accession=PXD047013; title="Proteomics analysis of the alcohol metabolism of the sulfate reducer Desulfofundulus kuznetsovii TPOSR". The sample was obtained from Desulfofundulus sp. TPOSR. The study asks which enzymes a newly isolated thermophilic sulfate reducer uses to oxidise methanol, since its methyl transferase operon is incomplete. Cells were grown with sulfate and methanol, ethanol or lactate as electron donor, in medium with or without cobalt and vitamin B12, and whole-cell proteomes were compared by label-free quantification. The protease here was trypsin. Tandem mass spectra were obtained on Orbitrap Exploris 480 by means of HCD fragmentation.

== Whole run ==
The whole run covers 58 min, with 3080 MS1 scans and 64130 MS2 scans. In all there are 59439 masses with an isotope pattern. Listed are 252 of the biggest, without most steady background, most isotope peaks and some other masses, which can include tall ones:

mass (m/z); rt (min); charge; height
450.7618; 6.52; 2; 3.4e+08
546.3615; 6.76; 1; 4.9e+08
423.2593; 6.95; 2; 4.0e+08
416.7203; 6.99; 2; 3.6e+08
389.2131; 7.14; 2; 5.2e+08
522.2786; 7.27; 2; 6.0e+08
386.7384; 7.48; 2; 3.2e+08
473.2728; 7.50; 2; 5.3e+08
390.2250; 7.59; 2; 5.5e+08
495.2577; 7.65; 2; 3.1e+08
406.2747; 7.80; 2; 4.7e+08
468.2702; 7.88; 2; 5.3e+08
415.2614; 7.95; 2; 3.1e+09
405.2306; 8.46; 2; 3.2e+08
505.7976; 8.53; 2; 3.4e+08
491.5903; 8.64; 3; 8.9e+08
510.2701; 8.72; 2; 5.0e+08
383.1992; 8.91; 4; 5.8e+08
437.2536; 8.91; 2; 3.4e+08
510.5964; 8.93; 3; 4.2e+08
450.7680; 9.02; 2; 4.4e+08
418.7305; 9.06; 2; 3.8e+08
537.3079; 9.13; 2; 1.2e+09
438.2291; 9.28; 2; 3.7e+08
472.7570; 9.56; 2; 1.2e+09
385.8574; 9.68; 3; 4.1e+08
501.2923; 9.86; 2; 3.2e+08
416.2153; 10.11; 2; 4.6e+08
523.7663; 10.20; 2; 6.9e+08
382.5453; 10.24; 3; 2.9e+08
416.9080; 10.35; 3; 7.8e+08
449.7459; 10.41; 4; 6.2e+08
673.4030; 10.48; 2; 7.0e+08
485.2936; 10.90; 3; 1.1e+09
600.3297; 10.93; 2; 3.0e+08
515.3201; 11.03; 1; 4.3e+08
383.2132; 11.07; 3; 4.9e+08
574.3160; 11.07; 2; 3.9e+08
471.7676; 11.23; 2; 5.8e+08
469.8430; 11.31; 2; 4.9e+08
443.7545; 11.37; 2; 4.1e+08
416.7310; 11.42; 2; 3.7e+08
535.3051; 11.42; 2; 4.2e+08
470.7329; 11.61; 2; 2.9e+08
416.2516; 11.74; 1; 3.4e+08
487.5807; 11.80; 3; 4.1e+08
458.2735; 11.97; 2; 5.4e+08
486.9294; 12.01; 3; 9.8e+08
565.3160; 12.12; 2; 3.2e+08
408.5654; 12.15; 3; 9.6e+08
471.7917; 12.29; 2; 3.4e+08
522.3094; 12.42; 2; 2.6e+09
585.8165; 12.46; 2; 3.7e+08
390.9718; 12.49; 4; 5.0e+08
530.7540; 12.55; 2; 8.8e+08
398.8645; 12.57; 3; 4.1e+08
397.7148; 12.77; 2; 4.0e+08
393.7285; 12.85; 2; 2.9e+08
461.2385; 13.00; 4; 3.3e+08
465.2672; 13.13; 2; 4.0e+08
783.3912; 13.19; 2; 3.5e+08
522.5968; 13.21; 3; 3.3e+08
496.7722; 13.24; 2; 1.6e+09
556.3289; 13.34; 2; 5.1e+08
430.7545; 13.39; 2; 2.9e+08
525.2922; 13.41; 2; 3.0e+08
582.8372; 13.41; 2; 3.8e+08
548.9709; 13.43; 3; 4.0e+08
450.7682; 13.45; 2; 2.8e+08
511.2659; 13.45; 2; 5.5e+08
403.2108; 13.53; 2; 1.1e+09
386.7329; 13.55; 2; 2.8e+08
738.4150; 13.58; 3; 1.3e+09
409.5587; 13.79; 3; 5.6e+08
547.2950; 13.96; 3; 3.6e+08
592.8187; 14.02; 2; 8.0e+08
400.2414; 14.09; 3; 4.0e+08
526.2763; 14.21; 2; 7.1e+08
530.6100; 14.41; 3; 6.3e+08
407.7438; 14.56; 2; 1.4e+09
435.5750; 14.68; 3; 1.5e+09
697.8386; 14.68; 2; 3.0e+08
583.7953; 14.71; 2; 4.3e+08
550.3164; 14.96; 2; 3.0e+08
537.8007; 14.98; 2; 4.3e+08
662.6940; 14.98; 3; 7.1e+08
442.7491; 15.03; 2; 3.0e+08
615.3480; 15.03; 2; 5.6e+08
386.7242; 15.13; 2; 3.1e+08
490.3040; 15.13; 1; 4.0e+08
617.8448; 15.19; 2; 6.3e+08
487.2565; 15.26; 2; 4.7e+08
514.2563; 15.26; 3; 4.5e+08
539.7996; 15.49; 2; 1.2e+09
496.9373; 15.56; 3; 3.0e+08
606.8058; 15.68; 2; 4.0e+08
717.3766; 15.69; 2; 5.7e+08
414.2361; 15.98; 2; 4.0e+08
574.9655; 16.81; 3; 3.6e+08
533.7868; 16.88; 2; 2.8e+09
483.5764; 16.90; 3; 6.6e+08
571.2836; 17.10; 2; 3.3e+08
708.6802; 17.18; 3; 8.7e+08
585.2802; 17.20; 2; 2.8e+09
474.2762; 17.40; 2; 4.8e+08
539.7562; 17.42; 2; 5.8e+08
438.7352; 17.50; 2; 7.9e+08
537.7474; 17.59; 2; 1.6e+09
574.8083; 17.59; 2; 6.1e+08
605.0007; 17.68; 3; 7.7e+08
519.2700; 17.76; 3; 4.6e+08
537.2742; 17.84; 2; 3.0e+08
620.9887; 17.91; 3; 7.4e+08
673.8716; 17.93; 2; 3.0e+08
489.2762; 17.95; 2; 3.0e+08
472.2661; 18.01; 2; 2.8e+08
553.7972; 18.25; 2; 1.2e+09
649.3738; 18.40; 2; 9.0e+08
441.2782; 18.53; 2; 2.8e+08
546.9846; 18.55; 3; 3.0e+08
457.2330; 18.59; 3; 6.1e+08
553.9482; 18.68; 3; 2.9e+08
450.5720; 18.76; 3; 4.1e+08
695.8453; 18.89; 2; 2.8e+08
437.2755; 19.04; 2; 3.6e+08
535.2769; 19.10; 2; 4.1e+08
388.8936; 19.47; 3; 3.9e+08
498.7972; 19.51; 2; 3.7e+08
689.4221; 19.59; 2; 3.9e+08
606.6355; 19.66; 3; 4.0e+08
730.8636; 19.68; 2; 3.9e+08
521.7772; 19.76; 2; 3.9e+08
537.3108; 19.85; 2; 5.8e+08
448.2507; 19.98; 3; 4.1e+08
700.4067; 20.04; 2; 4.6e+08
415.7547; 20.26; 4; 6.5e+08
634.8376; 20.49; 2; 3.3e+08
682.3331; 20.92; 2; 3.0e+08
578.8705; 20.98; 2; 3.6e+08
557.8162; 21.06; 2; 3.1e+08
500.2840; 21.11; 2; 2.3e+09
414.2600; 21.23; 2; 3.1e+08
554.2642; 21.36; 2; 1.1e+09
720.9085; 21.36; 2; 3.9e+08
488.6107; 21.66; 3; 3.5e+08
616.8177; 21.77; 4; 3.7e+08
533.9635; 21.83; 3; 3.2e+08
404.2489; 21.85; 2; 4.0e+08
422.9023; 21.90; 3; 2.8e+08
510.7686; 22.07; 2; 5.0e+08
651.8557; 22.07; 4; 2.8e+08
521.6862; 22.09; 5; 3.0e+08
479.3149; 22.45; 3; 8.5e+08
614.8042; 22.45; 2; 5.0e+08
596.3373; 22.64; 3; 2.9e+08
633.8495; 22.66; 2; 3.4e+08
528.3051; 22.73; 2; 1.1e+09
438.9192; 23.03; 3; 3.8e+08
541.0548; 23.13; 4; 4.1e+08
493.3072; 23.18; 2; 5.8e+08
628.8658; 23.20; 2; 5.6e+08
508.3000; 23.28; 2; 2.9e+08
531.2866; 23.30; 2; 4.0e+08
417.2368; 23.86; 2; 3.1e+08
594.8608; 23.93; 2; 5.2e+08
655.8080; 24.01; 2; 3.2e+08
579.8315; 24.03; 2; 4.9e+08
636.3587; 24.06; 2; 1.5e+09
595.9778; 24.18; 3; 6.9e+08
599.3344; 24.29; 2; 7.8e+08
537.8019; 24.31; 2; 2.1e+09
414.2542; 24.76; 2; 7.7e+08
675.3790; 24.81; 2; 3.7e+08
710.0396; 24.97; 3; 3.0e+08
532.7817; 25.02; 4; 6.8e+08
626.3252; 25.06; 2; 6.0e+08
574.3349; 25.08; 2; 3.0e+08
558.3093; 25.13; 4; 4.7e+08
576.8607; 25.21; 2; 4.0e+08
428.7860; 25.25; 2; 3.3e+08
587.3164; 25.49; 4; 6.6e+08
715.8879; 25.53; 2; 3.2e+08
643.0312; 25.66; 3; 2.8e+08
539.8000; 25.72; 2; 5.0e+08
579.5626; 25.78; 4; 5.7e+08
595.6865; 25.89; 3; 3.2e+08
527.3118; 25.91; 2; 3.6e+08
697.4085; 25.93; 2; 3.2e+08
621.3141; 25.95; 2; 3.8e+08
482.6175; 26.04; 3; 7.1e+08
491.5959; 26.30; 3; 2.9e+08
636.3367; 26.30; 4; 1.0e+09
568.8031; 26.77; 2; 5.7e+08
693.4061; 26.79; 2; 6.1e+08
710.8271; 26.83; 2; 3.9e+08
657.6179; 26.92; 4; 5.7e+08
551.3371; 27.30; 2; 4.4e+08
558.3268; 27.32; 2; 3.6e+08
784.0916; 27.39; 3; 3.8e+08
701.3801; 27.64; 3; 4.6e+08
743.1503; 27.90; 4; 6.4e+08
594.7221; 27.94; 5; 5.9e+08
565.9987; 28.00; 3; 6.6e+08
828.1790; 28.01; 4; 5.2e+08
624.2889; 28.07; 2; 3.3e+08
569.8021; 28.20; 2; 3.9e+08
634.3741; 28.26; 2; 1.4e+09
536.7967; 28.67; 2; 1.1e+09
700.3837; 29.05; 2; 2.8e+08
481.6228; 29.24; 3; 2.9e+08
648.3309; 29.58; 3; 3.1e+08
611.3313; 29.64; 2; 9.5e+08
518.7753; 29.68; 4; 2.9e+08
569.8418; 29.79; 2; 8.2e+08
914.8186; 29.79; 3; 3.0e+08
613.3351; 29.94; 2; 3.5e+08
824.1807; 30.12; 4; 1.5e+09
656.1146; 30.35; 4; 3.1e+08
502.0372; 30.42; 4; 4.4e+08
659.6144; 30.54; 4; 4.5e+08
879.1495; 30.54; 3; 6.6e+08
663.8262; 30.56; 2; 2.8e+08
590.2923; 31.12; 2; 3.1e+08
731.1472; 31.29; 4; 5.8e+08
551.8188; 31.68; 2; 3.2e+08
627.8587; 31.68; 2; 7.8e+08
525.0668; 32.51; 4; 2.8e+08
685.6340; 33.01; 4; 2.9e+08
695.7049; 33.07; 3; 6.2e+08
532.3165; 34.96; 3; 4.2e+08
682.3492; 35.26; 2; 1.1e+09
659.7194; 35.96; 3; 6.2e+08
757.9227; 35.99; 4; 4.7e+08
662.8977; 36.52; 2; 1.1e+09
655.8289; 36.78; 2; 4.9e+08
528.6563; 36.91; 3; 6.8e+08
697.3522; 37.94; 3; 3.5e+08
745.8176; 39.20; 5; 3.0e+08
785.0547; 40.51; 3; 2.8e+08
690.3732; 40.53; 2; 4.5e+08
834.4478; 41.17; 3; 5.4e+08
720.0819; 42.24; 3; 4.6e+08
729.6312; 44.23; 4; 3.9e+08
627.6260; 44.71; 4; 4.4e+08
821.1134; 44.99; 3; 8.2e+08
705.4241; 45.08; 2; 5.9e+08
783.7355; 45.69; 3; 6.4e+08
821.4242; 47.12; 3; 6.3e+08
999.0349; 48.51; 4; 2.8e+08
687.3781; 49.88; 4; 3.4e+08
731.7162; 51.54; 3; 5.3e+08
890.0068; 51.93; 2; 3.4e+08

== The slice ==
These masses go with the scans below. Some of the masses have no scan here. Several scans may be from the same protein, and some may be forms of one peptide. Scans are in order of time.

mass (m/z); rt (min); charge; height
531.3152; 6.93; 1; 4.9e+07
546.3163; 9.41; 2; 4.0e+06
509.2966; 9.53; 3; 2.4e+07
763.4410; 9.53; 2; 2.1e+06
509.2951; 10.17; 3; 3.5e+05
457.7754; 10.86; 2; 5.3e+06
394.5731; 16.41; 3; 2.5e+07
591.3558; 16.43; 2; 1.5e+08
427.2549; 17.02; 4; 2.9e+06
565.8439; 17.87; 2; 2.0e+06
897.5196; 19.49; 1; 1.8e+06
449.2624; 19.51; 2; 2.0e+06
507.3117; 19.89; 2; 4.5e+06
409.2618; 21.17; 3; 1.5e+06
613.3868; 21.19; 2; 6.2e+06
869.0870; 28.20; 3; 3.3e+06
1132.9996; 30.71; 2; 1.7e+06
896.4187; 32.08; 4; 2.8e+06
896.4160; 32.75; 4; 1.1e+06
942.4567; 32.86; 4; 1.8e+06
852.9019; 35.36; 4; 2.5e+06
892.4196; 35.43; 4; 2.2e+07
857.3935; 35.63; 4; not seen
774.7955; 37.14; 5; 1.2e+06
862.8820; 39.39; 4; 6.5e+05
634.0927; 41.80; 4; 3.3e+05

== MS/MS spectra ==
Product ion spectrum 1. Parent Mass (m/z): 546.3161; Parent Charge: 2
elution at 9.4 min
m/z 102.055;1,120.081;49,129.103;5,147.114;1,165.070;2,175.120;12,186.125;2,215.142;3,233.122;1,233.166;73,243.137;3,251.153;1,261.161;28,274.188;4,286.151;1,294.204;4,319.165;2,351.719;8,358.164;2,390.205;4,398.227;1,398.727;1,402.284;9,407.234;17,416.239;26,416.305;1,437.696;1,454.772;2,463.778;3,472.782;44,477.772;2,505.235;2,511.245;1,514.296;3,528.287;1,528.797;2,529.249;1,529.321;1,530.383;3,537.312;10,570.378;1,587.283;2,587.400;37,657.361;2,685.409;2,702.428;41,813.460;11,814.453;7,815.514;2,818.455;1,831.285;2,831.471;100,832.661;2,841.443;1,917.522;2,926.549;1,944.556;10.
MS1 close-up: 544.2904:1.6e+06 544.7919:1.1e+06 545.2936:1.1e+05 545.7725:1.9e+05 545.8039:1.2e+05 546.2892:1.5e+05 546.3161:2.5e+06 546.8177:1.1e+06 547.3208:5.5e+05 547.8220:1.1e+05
Best hit: FLEDGKKVR
Est. probability: 0.99
Fragment assignments: 831.47: y7; 233.17: a2; 120.08: immonium F; 472.78: y8++; 702.43: y6; 587.40: y5; 261.16: b2; 416.24: y7++; 407.23: y7-H2O++; 175.12: y1; 813.46: y7-H2O; 944.56: y8; 537.31: p-H2O++; 402.28: y3; 351.72: y6++; 814.45: y7-NH3; 274.19: y2; 294.20: y5++; 390.21: b3; 530.38: y4; 463.78: y8-H2O++; 215.14: internal-LE-CO; 243.14: internal-LE; 505.24: b4; 358.16: internal-LED; 186.13: internal-GK; 926.55: y8-H2O; 102.06: immonium E; 570.38: y5-NH3

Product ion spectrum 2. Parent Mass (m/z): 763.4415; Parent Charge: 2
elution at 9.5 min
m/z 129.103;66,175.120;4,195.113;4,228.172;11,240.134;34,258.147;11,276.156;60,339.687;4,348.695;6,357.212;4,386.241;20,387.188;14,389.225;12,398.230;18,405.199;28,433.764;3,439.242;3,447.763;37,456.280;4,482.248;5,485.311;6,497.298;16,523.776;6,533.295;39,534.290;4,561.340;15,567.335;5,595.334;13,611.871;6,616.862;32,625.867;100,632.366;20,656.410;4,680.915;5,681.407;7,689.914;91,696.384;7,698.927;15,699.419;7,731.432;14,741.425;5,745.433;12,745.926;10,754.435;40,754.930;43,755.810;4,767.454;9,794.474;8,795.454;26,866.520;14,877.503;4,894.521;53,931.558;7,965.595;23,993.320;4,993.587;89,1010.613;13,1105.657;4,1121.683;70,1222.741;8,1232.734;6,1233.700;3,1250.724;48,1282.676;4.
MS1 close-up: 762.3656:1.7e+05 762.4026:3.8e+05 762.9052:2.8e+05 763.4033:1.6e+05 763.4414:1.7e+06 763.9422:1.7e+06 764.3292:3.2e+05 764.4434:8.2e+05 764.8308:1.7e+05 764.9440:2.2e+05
Best hit: RTSHITVVVKEKE
Est. probability: 0.99
Fragment assignments: 625.87: b11++; 689.91: b12++; 993.59: b9; 1121.68: b10; 276.16: y2; 894.52: b8; 1250.72: b11; 754.93: p-NH3++; 754.44: p-H2O++; 533.30: y4; 447.76: b8++; 616.86: b11-H2O++; 405.20: y3; 795.45: b7; 965.60: a9; 632.37: y5; 386.24: internal-KEK; 398.23: b7++; 497.30: b9++; 561.34: b10++; 731.43: y6; 387.19: y3-H2O; 866.52: a8; 595.33: b5; 389.23: b7-H2O++; 228.17: internal-VK; 258.15: y2-H2O; 767.45: a7; 696.38: b6; 681.41: b12-NH3++; 931.56: y8; 348.70: b6++; 485.31: internal-VKEK; 680.92: b12-H2O++; 567.34: a5; 482.25: b4; 456.28: internal-VVKE; 357.21: y6-H2O++; 339.69: b6-H2O++; 1233.70: b11-NH3

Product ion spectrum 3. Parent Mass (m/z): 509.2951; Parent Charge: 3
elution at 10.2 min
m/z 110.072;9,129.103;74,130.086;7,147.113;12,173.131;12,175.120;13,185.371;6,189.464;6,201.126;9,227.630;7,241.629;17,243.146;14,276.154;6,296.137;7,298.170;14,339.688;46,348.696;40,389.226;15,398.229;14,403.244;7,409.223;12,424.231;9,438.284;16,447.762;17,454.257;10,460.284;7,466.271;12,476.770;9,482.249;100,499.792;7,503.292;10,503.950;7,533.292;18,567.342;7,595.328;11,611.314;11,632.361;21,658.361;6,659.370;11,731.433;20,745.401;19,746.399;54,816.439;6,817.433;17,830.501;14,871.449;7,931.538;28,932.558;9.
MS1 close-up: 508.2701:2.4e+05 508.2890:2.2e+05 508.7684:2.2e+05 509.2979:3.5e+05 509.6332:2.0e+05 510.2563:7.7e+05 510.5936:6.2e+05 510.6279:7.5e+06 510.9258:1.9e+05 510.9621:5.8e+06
The same neutral mass as scan 2, in a different charge state. Shared peaks include scan 2's b6++, b7++, b8++, y2, y4, y5, y6 and y8.
Best hit: RTSHITVVVKEKE
Est. probability: 0.99
Fragment assignments: 482.25: b4; 339.69: b6-H2O++; 348.70: b6++; 931.54: y8; 632.36: y5; 731.43: y6; 533.29: y4; 447.76: b8++; 241.63: b4++; 389.23: b7-H2O++; 830.50: y7; 298.17: b5++; 398.23: b7++; 466.27: y8++; 173.13: internal-TV-CO; 595.33: b5; 503.29: p-H2O+++; 110.07: immonium H; 201.13: internal-TV; 276.15: y2

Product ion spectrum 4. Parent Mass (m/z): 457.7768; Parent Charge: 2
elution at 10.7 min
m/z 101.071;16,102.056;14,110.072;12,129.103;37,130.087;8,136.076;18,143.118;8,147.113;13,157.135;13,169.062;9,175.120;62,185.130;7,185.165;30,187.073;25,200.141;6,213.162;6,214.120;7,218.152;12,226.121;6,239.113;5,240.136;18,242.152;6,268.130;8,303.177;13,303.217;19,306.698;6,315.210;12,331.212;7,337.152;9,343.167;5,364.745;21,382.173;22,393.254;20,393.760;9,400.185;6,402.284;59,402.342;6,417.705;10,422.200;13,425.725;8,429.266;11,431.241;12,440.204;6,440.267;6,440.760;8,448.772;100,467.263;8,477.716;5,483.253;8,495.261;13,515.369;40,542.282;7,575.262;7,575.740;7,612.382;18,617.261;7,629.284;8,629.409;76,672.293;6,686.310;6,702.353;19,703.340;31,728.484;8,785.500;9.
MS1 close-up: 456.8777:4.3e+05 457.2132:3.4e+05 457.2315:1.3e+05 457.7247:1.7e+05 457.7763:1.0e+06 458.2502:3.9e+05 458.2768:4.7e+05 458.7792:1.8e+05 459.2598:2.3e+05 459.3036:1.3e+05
Best hit: EGVNIVKR
Est. probability: 0.99
Fragment assignments: 448.77: p-H2O++; 629.41: y5; 175.12: y1; 402.28: y3; 515.37: y4; 185.17: internal-IV-CO; 187.07: b2; 382.17: b4-H2O; 364.75: y6++; 393.25: y7++; 303.22: y2; 612.38: y5-NH3; 102.06: a1; 495.26: b5-H2O; 315.21: y5++; 785.50: y7; 169.06: b2-H2O; 728.48: y6; 268.13: b3-H2O; 214.12: internal-VN; 213.16: internal-IV; 306.70: y5-NH3++; 400.19: b4

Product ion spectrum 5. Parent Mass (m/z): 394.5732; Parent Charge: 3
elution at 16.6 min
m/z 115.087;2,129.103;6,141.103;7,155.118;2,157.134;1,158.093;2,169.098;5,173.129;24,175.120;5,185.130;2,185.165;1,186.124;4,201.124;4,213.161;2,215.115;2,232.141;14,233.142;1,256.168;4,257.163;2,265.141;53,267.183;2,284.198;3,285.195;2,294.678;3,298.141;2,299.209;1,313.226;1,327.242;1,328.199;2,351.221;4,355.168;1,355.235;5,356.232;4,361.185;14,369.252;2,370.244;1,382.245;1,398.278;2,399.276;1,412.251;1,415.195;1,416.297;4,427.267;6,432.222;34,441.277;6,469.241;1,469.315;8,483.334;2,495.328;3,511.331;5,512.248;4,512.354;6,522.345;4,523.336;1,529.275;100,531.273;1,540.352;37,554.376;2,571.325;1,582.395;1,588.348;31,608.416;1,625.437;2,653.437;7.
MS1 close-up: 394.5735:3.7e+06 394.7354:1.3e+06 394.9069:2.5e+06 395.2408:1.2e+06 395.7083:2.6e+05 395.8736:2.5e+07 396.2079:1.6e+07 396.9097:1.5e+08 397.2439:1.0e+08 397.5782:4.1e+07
Best hit: GKVLAALPAEGR
Est. probability: 0.99
Fragment assignments: 529.28: y5; 265.14: y5++; 540.35: b6; 432.22: y4; 361.19: y3; 232.14: y2; 469.32: b5; 653.44: b7; 512.35: a6; 169.10: b2-NH3; 355.24: internal-VLAA; 175.12: y1; 512.25: y5-NH3; 186.12: b2; 256.17: internal-LAA; 522.35: b6-H2O; 284.20: internal-VLA; 285.20: b3; 267.18: b3-H2O; 298.14: internal-PAE; 398.28: b4; 185.13: internal-LA; 213.16: internal-VL; 369.25: internal-LAAL; 215.12: y2-NH3; 158.09: y1-NH3; 185.17: internal-VL-CO; 415.20: y4-NH3; 157.13: internal-LA-CO

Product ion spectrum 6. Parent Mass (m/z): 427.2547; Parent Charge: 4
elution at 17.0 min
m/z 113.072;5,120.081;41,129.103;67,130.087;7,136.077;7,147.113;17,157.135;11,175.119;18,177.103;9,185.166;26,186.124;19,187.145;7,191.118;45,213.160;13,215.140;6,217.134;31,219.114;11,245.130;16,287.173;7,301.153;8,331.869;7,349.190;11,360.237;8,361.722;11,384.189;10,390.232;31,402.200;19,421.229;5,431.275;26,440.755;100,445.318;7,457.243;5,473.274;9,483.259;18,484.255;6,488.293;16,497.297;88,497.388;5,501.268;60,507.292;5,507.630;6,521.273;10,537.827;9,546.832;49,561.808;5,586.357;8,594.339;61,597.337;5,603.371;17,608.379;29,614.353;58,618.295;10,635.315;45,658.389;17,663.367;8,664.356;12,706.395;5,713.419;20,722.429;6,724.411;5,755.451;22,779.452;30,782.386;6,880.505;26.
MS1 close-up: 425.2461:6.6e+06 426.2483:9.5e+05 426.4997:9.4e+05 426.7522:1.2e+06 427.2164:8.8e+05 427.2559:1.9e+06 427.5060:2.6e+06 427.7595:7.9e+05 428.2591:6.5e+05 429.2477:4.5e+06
Best hit: KGDTVLVLTGKYAGKR
Est. probability: 0.99
Fragment assignments: 440.76: y8++; 497.30: y9++; 594.34: y5; 501.27: b5; 614.35: b6; 546.83: y10++; 390.23: y7++; 779.45: y7; 185.17: internal-VL-CO; 431.28: y4; 880.51: y8; 713.42: b7; 186.12: b2; 402.20: b4; 175.12: y1; 483.26: b5-H2O; 603.37: y11++; 488.29: y9-H2O++; 213.16: internal-VL; 349.19: internal-GKY; 361.72: y6++; 384.19: b4-H2O; 537.83: y10-H2O++; 473.27: a5; 586.36: a6; 360.24: y3; 301.15: b3; 187.15: internal-LT-CO; 331.87: y9+++; 136.08: immonium Y; 287.17: internal-TGK; 507.63: y14+++; 215.14: internal-LT; 722.43: y6

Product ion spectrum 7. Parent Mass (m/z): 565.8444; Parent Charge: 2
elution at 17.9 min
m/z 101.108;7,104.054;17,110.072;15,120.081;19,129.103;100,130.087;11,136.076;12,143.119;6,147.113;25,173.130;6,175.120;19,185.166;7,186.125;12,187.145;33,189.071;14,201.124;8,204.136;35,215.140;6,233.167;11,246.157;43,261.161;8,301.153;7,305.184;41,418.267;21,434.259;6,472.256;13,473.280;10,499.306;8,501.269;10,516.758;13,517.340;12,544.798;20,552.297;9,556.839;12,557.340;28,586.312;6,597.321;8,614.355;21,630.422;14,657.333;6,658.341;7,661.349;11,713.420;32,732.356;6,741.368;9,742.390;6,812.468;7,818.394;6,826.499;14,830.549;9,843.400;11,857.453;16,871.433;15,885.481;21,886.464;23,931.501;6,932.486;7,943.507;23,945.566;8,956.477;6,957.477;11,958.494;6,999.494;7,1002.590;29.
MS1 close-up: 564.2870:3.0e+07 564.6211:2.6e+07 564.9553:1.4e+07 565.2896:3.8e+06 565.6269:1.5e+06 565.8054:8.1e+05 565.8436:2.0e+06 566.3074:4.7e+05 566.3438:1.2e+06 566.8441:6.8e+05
Compared with scan 6, this peptide measures about 575.32 Da lighter. Recurring here: scan 6's b2, b3, b5, b6 and b7. Moved by the same mass: that scan's y6 to 147.11 (y1 here), y7 to 204.14 (y2 here), y8 to 305.18 (y3 here).
Best hit: KGDTVLVLTGK
Est. probability: 0.90
Other contenders: KGDTVLVITGK - 0.10
The I/L forms fit the peaks equally well.
Fragment assignments (first sequence): 129.10: y1-H2O; 305.18: y3; 204.14: y2; 713.42: b7; 1002.59: y10; 557.34: p-NH3++; 147.11: y1; 418.27: y4; 614.36: b6; 826.50: b8; 630.42: y6; 556.84: p-H2O++; 186.13: b2; 517.34: y5; 130.09: y1-NH3; 501.27: b5; 830.55: y8; 945.57: y9; 597.32: b6-NH3; 301.15: b3; 101.11: a1

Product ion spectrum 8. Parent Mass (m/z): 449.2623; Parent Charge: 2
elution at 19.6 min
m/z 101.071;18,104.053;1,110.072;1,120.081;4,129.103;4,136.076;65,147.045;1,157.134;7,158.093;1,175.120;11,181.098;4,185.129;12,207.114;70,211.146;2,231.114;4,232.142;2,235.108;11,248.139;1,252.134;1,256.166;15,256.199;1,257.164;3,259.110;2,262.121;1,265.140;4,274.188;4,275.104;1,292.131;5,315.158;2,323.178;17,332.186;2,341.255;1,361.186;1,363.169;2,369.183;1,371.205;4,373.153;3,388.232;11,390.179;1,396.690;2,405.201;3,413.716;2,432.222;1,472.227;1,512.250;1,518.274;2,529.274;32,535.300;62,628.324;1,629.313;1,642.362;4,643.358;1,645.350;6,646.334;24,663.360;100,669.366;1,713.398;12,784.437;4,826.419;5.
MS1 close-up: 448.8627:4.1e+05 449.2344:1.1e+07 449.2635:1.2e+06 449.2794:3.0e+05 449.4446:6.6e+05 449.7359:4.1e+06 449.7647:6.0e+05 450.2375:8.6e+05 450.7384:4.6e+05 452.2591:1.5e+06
Relative to scan 5, this peptide measures about 284.19 Da lighter. Recurring here: scan 5's y1, y2, y3, y4, y5 and y5++. Moved by the same mass: that scan's b5 to 185.13 (b2 here), b6 to 256.17 (b3 here).
Best hit: LAALPAEGR
Est. probability: 0.99
Fragment assignments: 529.27: y5; 256.17: b3; 713.40: y7; 185.13: b2; 175.12: y1; 157.13: a2; 784.44: y8; 642.36: y6; 265.14: y5++; 232.14: y2; 432.22: y4; 512.25: y5-NH3; 158.09: y1-NH3; 361.19: y3

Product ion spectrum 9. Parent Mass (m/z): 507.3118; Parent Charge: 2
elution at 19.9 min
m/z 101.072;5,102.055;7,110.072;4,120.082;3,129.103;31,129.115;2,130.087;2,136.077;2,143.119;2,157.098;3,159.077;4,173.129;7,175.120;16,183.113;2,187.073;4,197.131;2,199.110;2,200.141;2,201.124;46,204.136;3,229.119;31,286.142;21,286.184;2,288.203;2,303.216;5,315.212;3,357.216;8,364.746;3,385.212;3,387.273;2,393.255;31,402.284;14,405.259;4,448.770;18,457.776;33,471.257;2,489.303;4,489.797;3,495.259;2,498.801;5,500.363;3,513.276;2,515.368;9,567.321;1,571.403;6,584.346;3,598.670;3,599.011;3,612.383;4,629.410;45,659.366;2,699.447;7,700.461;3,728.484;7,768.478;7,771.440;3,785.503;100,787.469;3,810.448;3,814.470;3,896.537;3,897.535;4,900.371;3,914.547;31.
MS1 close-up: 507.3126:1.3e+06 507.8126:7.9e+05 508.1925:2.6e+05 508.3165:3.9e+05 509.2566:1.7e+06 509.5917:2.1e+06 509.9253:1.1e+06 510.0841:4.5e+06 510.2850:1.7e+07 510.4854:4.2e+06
Relative to scan 4, the neutral mass is about 99.07 Da heavier. The peaks in common include that scan's y3, y4, y5, y5++, y6, y6++, y7 and y7++. Shifted by that mass: that scan's b2 to 286.14 (b3 here).
Best hit: VEGVNIVKR
Est. probability: 0.99
Fragment assignments: 785.50: y7; 201.12: a2; 629.41: y5; 457.78: y8++; 393.26: y7++; 129.10: internal-GV-CO; 229.12: b2; 914.55: y8; 286.14: b3; 448.77: y8-H2O++; 175.12: y1; 402.28: y3; 515.37: y4; 357.22: a4; 102.06: immonium E; 768.48: y7-NH3; 728.48: y6; 303.22: y2; 498.80: p-NH3++; 187.07: internal-EG; 612.38: y5-NH3; 159.08: internal-EG-CO; 385.21: b4; 315.21: y5++; 896.54: y8-H2O; 364.75: y6++; 157.10: internal-GV; 129.12: immonium R

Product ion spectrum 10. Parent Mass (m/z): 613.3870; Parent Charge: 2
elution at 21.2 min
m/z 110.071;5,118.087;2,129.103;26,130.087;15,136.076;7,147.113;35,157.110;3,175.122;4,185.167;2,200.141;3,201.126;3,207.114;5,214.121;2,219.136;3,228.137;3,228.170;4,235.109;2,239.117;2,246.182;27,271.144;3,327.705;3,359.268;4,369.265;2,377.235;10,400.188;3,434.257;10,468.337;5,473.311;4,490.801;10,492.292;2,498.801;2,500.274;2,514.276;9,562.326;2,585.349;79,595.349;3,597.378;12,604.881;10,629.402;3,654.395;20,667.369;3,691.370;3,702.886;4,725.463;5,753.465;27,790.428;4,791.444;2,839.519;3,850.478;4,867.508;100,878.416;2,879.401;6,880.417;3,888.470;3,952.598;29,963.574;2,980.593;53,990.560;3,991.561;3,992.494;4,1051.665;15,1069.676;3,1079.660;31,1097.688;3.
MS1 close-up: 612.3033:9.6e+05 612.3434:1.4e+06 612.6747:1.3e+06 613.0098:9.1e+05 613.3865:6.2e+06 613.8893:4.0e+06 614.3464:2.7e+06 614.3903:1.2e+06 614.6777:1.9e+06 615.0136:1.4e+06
Best hit: RVIVEGVNIVK
Est. probability: 0.99
Fragment assignments: 867.51: b8; 980.59: b9; 147.11: y1; 1079.66: b10; 952.60: y9-H2O; 753.47: b7; 246.18: y2; 129.10: y1-H2O; 654.40: b6; 130.09: y1-NH3; 1051.67: y10-H2O; 597.38: b5; 490.80: b9++; 604.88: p-NH3++; 434.26: b8++; 377.24: b7++; 468.34: b4; 473.31: y4; 359.27: y3; 850.48: b8-NH3; 228.17: y2-H2O; 228.14: internal-NI; 629.40: y6; 327.71: b6++; 839.52: a8; 271.14: internal-GVN; 200.14: internal-NI-CO; 1069.68: y10; 400.19: internal-EGVN; 963.57: b9-NH3; 369.27: b3; 214.12: internal-VN

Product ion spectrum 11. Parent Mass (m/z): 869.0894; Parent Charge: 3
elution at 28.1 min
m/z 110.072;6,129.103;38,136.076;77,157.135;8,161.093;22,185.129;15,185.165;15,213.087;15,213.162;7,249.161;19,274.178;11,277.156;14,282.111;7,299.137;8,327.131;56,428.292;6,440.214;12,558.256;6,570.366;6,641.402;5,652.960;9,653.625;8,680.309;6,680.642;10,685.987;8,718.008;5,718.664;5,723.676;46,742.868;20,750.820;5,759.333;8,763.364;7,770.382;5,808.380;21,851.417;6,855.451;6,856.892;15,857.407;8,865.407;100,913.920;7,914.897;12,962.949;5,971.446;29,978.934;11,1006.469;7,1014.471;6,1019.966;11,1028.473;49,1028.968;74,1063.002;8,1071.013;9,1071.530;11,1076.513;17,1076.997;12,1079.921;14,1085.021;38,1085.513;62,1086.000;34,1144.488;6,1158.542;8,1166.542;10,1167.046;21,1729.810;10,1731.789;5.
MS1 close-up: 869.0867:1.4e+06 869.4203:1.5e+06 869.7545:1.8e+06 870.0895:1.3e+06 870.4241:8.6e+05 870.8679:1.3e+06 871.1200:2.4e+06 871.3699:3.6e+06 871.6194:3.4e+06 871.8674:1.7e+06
Best hit: VIKSAAANAEHNYDMNPDNLYIAA
Est. probability: 0.99
Fragment assignments: 865.41: b16++; 136.08: immonium Y; 1028.97: b19++ iso1; 327.13: internal-NPD; 1028.47: b19++; 1085.02: b20++; 971.45: b18++; 161.09: y2; 808.38: b15++; 1167.05: b21++ iso1; 742.87: b14++; 249.16: internal-LY-CO; 1076.51: b20-NH3++; 213.09: internal-PD; 185.13: internal-IA; 856.89: b16-NH3++; 185.17: a2; 277.16: internal-LY; 440.21: internal-PDNL; 274.18: y3; 1019.97: b19-NH3++; 1729.81: b16; 1166.54: b21++; 157.14: internal-IA-CO; 213.16: b2; 913.92: b17++; 570.37: b6; 428.29: b4; 110.07: immonium H; 962.95: b18-NH3++; 641.40: b7

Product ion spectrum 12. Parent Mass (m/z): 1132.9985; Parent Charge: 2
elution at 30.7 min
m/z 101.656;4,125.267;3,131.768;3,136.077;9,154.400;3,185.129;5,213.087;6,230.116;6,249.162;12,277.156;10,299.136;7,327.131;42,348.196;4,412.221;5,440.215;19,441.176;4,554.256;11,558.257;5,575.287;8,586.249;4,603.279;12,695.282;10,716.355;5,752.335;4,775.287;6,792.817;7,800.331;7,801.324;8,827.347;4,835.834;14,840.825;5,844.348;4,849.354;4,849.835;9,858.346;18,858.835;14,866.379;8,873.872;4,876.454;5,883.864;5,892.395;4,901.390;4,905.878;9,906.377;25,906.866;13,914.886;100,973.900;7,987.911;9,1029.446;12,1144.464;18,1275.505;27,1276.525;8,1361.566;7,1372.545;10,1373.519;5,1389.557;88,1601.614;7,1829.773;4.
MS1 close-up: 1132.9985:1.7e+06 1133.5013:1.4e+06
Against scan 11, this peptide measures about 340.26 Da lighter. Shifted by that mass, divided by the ion's charge: that scan's b16 to 1389.56 (b13 here), b16++ to 695.28 (b13++ here), b18++ to 801.32 (b15++ here), b19++ to 858.35 (b16++ here), b20++ to 914.89 (b17++ here).
Best hit: SAAANAEHNYDMNPDNLYIAA
Est. probability: 0.99
Fragment assignments: 914.89: b17++; 1389.56: b13; 327.13: internal-NPD; 1275.51: b12; 906.38: b17-NH3++; 440.22: internal-PDNL; 1144.46: b11; 858.35: b16++; 603.28: internal-PDNLY; 249.16: internal-LY-CO; 1029.45: b10; 277.16: internal-LY; 1372.55: b13-NH3; 695.28: b13++; 849.84: b16-NH3++; 136.08: immonium Y; 905.88: b17-H2O++; 987.91: b18-NH3++; 801.32: b15++; 866.38: b9; 1361.57: a13; 1601.61: b15; 792.82: b15-NH3++; 213.09: internal-PD; 230.12: b3; 876.45: y8; 185.13: internal-IA; 849.35: b9-NH3; 348.20: internal-YIA; 441.18: internal-NPDN; 752.34: b8

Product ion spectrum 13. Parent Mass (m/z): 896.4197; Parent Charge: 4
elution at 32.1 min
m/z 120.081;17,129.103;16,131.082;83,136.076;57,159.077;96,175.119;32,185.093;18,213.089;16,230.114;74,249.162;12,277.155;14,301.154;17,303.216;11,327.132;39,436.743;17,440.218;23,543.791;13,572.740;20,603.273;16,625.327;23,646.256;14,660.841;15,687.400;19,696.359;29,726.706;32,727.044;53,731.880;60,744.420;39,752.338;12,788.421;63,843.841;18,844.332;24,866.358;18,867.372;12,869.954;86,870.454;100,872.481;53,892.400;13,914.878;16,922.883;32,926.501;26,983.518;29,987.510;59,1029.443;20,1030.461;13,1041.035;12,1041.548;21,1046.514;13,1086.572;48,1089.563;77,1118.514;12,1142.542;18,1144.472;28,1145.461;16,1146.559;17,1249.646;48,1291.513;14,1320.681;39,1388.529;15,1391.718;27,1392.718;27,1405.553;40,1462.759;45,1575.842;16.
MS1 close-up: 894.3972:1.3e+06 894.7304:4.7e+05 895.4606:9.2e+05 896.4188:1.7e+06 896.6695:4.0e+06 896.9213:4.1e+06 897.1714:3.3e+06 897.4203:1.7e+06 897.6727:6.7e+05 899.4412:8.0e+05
Relative to scan 12, this peptide measures about 1317.67 Da heavier. Shared peaks include scan 12's b3, b8, b10 and b11.
Best hit: SAAANAEHNYDM[Oxidation]NPDNLYIAAAYVDQGPTWKR
Est. probability: 0.99
Fragment assignments: 870.45: y15++ iso1; 159.08: b2; 869.95: y15++; 131.08: a2; 1089.56: y19++; 230.11: b3; 788.42: y14++; 731.88: y13++; 987.51: y8; 136.08: immonium Y; 872.48: y7; 727.04: y19+++ iso1; 1249.65: y10; 1086.57: y9; 1462.76: y13; 1405.55: b13; 327.13: internal-NPD; 1320.68: y11; 744.42: y6; 922.88: b17++; 726.71: y19+++; 175.12: y1; 696.36: y12++; 983.52: y17++; 1144.47: b11; 1392.72: y12 iso1; 1391.72: y12; 926.50: y16++; 440.22: internal-PDNL; 625.33: y10++; 1029.44: b10; 572.74: b11++; 687.40: y5; 185.09: internal-PD-CO; 436.74: y7++; 301.15: b4; 1575.84: y14; 213.09: internal-PD; 660.84: y11++; 1388.53: b13-NH3; 1291.51: b12; 277.16: internal-LY; 646.26: b12++; 543.79: y9++; 249.16: internal-LY-CO; 1118.51: y29+++; 1041.04: y18++; 752.34: b8; 303.22: y2

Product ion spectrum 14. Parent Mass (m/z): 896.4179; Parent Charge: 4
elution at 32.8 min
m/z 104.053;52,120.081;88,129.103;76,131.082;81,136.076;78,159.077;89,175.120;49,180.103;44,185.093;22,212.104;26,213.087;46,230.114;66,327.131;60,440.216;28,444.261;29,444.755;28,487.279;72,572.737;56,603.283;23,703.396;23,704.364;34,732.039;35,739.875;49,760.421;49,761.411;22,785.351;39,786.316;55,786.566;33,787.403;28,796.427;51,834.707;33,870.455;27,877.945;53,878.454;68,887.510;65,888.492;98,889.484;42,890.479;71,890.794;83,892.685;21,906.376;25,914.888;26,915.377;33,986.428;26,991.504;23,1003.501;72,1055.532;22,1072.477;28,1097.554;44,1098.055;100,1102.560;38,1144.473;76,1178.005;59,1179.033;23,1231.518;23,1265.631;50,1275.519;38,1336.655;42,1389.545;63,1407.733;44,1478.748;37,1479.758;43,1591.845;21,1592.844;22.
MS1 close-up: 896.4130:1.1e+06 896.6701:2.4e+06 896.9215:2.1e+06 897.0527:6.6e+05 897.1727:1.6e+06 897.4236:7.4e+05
The same precursor as scan 13. A modification may sit on another residue here, which would move the fragments between the two sites. Recurring here: that scan's b2, b3, b11, b11++ and y1.
Best hit: SAAANAEHNYDMNPDNLYIAAAYVDQGPTW[Oxidation]KR
Est. probability: 0.65
Other contenders: SAAANAEHNYDMNPDNLYIAAAYVDQGP[Oxidation]TWKR - 0.05
These differ only in where the modification sits.
Fragment assignments (first sequence): 1098.06: y19++ iso1; 159.08: b2; 131.08: a2; 136.08: immonium Y; 1144.47: b11; 1003.50: y8; 487.28: y3-H2O; 878.45: y15++ iso1; 230.11: b3; 1389.55: b13; 327.13: internal-NPD; 572.74: b11++; 877.95: y15++; 104.05: immonium M; 796.43: y14++; 1265.63: y10; 760.42: y6; 175.12: y1; 739.88: y13++; 213.09: internal-PD; 1097.55: y19++; 1479.76: y13 iso1; 1336.66: y11; 1275.52: b12; 1102.56: y9; 1478.75: y13; 732.04: y19+++; 704.36: y12++; 440.22: internal-PDNL; 787.40: y14-H2O++; 870.46: y7-H2O; 914.89: b17++; 212.10: b3-H2O; 906.38: b17-NH3++; 991.50: y17++; 703.40: y5; 603.28: internal-PDNLY; 1592.84: y14 iso1; 185.09: internal-PD-CO; 1591.85: y14

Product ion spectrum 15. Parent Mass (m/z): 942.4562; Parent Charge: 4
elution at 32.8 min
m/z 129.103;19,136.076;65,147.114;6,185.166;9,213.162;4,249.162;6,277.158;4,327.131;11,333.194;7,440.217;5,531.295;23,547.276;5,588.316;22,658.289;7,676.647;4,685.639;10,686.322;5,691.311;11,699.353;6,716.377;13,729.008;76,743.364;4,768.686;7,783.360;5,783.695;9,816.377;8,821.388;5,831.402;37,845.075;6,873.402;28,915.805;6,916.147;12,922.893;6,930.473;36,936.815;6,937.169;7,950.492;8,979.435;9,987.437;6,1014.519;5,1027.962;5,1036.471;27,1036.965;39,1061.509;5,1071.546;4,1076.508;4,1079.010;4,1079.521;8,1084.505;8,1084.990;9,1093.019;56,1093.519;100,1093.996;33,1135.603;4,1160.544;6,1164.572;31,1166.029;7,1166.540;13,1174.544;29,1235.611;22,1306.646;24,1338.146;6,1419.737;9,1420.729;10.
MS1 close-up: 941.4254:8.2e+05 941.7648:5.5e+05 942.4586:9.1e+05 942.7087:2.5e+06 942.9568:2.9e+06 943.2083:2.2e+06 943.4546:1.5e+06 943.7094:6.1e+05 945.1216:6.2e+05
Best hit: VIKSAAANAEHNYDM[Oxidation]NPDNLYIAAAYVDQGPTWK
Est. probability: 0.99
Fragment assignments: 1093.52: b20++ iso1; 729.01: b20+++; 136.08: immonium Y; 1093.02: b20++; 1036.97: b19++ iso1; 831.40: y7; 930.47: y8; 1164.57: y10; 1174.54: b21++; 873.40: b16++; 1036.47: b19++; 1306.65: y12; 531.30: y4; 1235.61: y11; 588.32: y5; 129.10: y1-H2O; 1166.54: b21-NH3++ iso1; 716.38: y6; 691.31: b19+++; 327.13: internal-NPD; 1420.73: y13 iso1; 1419.74: y13; 783.70: b21+++ iso1; 185.17: a2; 979.44: b18++; 1079.52: b30+++; 816.38: b15++; 1084.51: b20-NH3++; 1166.03: b21-NH3++; 333.19: y2; 147.11: y1; 699.35: y6-NH3; 249.16: internal-LY-CO; 783.36: b21+++; 1027.96: b19-NH3++; 547.28: y9++; 440.22: internal-PDNL; 1076.51: y9-NH3; 213.16: b2; 277.16: internal-LY

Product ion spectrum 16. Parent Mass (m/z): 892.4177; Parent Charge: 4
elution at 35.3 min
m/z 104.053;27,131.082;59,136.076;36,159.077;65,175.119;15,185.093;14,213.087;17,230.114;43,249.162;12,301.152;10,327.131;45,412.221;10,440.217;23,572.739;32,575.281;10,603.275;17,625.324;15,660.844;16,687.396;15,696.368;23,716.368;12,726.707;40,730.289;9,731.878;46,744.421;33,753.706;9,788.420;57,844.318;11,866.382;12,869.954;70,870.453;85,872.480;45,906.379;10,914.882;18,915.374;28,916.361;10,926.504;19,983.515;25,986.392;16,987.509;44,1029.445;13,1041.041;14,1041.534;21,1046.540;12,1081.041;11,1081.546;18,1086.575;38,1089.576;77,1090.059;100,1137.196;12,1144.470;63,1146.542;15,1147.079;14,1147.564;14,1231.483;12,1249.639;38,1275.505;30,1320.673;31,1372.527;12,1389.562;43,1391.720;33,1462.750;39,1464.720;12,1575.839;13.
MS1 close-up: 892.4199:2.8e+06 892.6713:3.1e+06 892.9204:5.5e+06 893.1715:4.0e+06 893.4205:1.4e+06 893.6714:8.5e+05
Relative to scan 13, the neutral mass is about 16.01 Da lighter. Recurring here: that scan's y13++, y14, y14++, y15++, y16++, y17++, y18++ and y19+++. Shifted by that mass, divided by the ion's charge: scan 13's b12 to 1275.51, b13 to 1389.56, b17++ to 914.88.
Best hit: SAAANAEHNYDMNPDNLYIAAAYVDQGPTWKR
Est. probability: 0.99
Fragment assignments: 870.45: y15++ iso1; 869.95: y15++; 159.08: b2; 1144.47: b11; 131.08: a2; 788.42: y14++; 731.88: y13++; 327.13: internal-NPD; 872.48: y7; 987.51: y8; 230.11: b3; 1389.56: b13; 726.71: y19+++; 1462.75: y13; 1249.64: y10; 1086.58: y9; 136.08: immonium Y; 744.42: y6; 1391.72: y12; 572.74: b11++; 1320.67: y11; 1275.51: b12; 104.05: immonium M; 983.52: y17++; 440.22: internal-PDNL; 696.37: y12++; 1041.53: y18++ iso1; 926.50: y16++; 1081.55: y19-NH3++ iso1; 914.88: b17++; 213.09: internal-PD; 660.84: y11++; 687.40: y5; 175.12: y1; 625.32: y10++; 1041.04: y18++; 185.09: internal-PD-CO; 1029.45: b10; 1575.84: y14; 1372.53: b13-NH3; 866.38: b9; 716.37: internal-PDNLYI; 1081.04: y19-NH3++; 906.38: b17-NH3++; 301.15: b4

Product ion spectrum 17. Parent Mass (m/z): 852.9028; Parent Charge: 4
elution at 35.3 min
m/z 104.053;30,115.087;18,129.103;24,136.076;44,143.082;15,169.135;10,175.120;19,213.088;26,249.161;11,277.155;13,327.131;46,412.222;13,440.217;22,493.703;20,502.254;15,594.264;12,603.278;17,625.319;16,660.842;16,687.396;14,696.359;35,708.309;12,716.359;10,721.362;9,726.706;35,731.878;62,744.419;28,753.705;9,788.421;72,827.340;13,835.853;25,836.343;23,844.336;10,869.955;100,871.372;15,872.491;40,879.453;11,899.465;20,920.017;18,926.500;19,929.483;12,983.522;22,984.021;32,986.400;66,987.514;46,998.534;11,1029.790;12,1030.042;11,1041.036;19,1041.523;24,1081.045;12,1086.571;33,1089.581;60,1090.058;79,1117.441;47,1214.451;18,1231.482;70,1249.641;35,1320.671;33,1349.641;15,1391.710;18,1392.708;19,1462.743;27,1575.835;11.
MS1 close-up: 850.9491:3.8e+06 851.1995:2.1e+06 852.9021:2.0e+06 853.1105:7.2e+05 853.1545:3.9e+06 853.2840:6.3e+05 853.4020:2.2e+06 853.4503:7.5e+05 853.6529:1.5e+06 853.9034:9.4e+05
Compared with scan 16, the neutral mass is about 158.06 Da lighter. The peaks in common include scan 16's y13++, y14, y14++, y15++, y16++, y17++, y18++ and y19+++. Shifted by that mass, divided by the ion's charge: scan 16's b9 to 708.31 (b7 here), b10 to 871.37 (b8 here), b11 to 986.40 (b9 here), b11++ to 493.70 (b9++ here), b12 to 1117.44 (b10 here).
Best hit: AANAEHNYDMNPDNLYIAAAYVDQGPTWKR
Est. probability: 0.99
Fragment assignments: 869.96: y15++; 788.42: y14++; 1231.48: b11; 986.40: b9; 731.88: y13++; 1117.44: b10; 327.13: internal-NPD; 987.51: y8; 136.08: immonium Y; 696.36: y12++; 726.71: y19+++; 1249.64: y10; 1086.57: y9; 1320.67: y11; 984.02: y17++ iso1; 104.05: immonium M; 744.42: y6; 1462.74: y13; 213.09: internal-PD; 835.85: b15++; 983.52: y17++; 440.22: internal-PDNL; 493.70: b9++; 1041.04: y18++; 175.12: y1; 926.50: y16++; 1392.71: y12 iso1; 1391.71: y12; 1214.45: b11-NH3; 115.09: a2; 603.28: internal-PDNLY; 660.84: y11++; 625.32: y10++; 871.37: b8; 143.08: b2; 687.40: y5; 277.16: internal-LY; 827.34: b15-NH3++; 594.26: b6; 708.31: b7; 1081.05: y19-NH3++; 249.16: internal-LY-CO; 1575.84: y14; 716.36: internal-PDNLYI

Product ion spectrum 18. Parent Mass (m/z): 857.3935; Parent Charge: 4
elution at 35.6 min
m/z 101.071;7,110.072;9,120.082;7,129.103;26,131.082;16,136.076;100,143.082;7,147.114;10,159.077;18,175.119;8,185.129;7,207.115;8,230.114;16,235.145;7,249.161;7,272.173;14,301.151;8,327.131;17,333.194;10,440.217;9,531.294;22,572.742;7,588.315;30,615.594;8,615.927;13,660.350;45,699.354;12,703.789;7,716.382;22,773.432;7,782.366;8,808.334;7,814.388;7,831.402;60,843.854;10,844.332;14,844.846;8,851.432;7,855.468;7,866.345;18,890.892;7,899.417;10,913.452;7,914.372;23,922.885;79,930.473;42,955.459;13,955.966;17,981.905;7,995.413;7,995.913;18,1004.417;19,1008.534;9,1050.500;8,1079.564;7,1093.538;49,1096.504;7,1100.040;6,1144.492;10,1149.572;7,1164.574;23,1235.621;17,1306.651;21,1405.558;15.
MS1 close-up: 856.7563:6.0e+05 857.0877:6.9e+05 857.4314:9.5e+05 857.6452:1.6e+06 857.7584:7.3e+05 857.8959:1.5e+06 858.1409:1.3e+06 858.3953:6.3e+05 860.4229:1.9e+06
Compared with scan 13, the neutral mass is about 156.10 Da lighter. Shared peaks include scan 13's b2, b3, b4, b11++, b13 and b17++. Moved by the same mass: scan 13's y2 to 147.11 (y1 here), y5 to 531.29 (y4 here), y6 to 588.32 (y5 here), y7 to 716.38 (y6 here), y8 to 831.40 (y7 here).
Best hit: SAAANAEHNYDM[Oxidation]NPDNLYIAAAYVDQGPTWK
Est. probability: 0.99
Fragment assignments: 136.08: immonium Y; 922.89: b17++; 831.40: y7; 1093.54: y9; 930.47: y8; 588.32: y5; 129.10: y1-H2O; 914.37: b17-NH3++; 1164.57: y10; 531.29: y4; 716.38: y6; 1306.65: y12; 1004.42: b18++; 995.91: b18-NH3++; 866.35: b16++; 159.08: b2; 1235.62: y11; 327.13: internal-NPD; 230.11: b3; 131.08: a2; 1405.56: b13; 699.35: y6-NH3; 147.11: y1; 333.19: y2; 440.22: internal-PDNL; 110.07: immonium H; 301.15: b4; 101.07: immonium Q; 185.13: internal-IA; 913.45: y8-NH3; 814.39: y7-NH3; 995.41: b18-H2O++; 572.74: b11++; 143.08: internal-AA

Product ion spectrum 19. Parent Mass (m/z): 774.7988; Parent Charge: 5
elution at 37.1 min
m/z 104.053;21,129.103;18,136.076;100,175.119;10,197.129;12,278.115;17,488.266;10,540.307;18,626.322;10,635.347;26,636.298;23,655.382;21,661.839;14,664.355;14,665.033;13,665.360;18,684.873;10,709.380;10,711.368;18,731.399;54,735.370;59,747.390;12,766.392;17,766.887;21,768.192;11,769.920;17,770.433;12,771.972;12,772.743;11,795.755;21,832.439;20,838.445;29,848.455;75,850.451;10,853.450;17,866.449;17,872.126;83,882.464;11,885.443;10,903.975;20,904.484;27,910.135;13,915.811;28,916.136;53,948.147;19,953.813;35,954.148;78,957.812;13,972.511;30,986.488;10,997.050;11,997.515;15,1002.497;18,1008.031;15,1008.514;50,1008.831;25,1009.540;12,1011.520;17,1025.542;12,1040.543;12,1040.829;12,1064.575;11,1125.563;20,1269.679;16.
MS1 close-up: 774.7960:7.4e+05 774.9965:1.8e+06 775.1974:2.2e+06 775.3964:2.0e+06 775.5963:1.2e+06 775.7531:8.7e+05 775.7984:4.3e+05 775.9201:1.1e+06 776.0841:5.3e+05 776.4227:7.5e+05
Best hit: KDQTYVLYNMTQEQLAHTLMPLGDYTKEQVRR
Est. probability: 0.99
Fragment assignments: 136.08: immonium Y; 872.13: y22+++; 954.15: y24+++ iso1; 848.46: b7; 735.37: b6; 731.40: y12++; 953.81: y24+++; 972.51: y16++; 838.45: y21+++; 915.81: y23+++; 904.48: y15++ iso1; 636.30: b5; 104.05: immonium M; 795.76: y20+++; 1125.56: b9; 903.98: y15++; 540.31: y8++; 1011.52: b8; 853.45: y14++; 278.12: internal-YN; 1008.03: y17++; 1064.58: y18++; 626.32: y10++; 175.12: y1

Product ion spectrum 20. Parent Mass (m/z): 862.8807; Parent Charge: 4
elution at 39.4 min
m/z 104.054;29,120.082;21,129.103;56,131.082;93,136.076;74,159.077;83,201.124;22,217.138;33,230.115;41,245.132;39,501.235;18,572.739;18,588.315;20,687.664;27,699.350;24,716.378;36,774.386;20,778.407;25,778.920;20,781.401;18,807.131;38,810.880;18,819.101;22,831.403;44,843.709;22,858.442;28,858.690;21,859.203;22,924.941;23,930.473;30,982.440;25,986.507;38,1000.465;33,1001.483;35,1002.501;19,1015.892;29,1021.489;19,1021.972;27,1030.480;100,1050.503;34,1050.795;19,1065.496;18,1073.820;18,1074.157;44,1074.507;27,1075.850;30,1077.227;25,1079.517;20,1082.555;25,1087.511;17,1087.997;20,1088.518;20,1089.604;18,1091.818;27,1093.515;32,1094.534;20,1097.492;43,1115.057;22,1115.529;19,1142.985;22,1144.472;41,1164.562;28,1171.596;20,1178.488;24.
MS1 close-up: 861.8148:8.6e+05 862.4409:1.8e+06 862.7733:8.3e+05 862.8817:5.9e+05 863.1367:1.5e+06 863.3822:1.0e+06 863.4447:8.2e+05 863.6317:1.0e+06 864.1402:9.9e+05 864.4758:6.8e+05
Best hit: SAAANAEHNYDMNPDNLYIAAAYVDQGPTWK with a calcium ion in place of two protons (+37.947 Da) (unlocalised)
Est. probability: 0.40
Fragment assignments: 1030.48: y18++; 131.08: a2; 159.08: b2; 136.08: immonium Y; 129.10: y1-H2O; 831.40: y7; 1097.49: y29+++; 1144.47: b11; 230.12: b3; 716.38: y6; 930.47: y8; 104.05: immonium M; 1164.56: y10; 1021.97: y18-NH3++; 699.35: y6-NH3; 1178.49: b22++; 588.32: y5; 572.74: b11++; 1087.51: y19++

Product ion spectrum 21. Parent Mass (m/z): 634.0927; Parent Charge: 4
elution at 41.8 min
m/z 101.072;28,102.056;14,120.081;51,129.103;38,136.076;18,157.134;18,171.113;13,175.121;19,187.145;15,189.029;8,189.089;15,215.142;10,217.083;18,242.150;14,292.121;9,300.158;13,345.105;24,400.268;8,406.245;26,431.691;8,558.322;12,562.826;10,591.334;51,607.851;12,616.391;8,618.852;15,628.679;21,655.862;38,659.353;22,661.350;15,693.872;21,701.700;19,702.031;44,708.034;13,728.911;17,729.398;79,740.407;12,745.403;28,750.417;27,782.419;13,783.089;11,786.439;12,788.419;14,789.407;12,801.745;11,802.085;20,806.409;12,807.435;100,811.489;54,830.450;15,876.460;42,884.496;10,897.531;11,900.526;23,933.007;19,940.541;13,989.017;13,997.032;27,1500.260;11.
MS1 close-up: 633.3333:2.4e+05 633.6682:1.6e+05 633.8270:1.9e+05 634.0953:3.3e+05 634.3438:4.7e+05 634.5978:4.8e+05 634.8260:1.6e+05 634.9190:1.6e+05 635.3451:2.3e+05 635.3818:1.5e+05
Best hit: IGELQQLHDLGVSIIRAQEEER
Est. probability: 0.90
Fragment assignments: 807.44: y21+++; 876.46: y15++; 101.07: immonium Q; 745.40: y19+++; 997.03: y17++; 750.42: y13++; 693.87: y12++; 175.12: y1; 933.01: y16++; 788.42: y20+++; 102.06: immonium E; 171.11: b2; 300.16: b3

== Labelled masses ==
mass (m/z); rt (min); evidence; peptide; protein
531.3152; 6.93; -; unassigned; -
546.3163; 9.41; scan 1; FLEDGKKVR; rplX
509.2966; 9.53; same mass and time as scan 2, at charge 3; RTSHITVVVKEKE; rplV
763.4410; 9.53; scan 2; RTSHITVVVKEKE; rplV
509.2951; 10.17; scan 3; RTSHITVVVKEKE; rplV
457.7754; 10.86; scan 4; EGVNIVKR; rplX
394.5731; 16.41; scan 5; GKVLAALPAEGR; rplX
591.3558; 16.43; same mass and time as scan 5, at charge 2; GKVLAALPAEGR; rplX
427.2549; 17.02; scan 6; KGDTVLVLTGKYAGKR; rplX
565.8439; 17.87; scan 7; KGDTVLVLTGK; rplX
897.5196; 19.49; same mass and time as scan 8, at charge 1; LAALPAEGR; rplX
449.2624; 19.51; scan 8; LAALPAEGR; rplX
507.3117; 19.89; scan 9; VEGVNIVKR; rplX
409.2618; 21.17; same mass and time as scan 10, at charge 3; RVIVEGVNIVK; rplX
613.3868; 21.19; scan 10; RVIVEGVNIVK; rplX
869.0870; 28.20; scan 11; VIKSAAANAEHNYDMNPDNLYIAA; rplV
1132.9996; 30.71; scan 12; SAAANAEHNYDMNPDNLYIAA; rplV
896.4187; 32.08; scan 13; SAAANAEHNYDM[Oxidation]NPDNLYIAAAYVDQGPTWKR; rplV
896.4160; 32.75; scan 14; SAAANAEHNYDMNPDNLYIAAAYVDQGPTW[Oxidation]KR (uncertain); rplV, if the peptide is right
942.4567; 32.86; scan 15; VIKSAAANAEHNYDM[Oxidation]NPDNLYIAAAYVDQGPTWK; rplV
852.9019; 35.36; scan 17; AANAEHNYDMNPDNLYIAAAYVDQGPTWKR; rplV
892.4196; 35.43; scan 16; SAAANAEHNYDMNPDNLYIAAAYVDQGPTWKR; rplV
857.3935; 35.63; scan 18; SAAANAEHNYDM[Oxidation]NPDNLYIAAAYVDQGPTWK; rplV
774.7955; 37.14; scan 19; KDQTYVLYNMTQEQLAHTLMPLGDYTKEQVRR; mnmA
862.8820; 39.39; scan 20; SAAANAEHNYDMNPDNLYIAAAYVDQGPTWK + a calcium ion in place of two protons (+37.947 Da) (site open) (only a guess); rplV, if the peptide is right
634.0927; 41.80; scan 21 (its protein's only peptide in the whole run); IGELQQLHDLGVSIIRAQEEER; Histidine kinase (A0A1M6AFG9) (rests on one peptide)

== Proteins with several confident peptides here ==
- Scans 1, 4, 5, 6, 7, 8, 9 and 10: 8 peptides of Large ribosomal subunit protein uL24 (rplX, A0A1M6G8N8, Desulfofundulus thermosubterraneus). These scans cover residues 8-46 and 88-96 of its 106 residues.
- Scans 2, 3, 11, 12, 13, 15, 16, 17 and 18: 7 peptides of Large ribosomal subunit protein uL22 (rplV, A0A1M6G8B6, Desulfofundulus thermosubterraneus). These scans cover residues 50-84 and 99-111 of its 111 residues. Scans 14 and 20 may belong here too.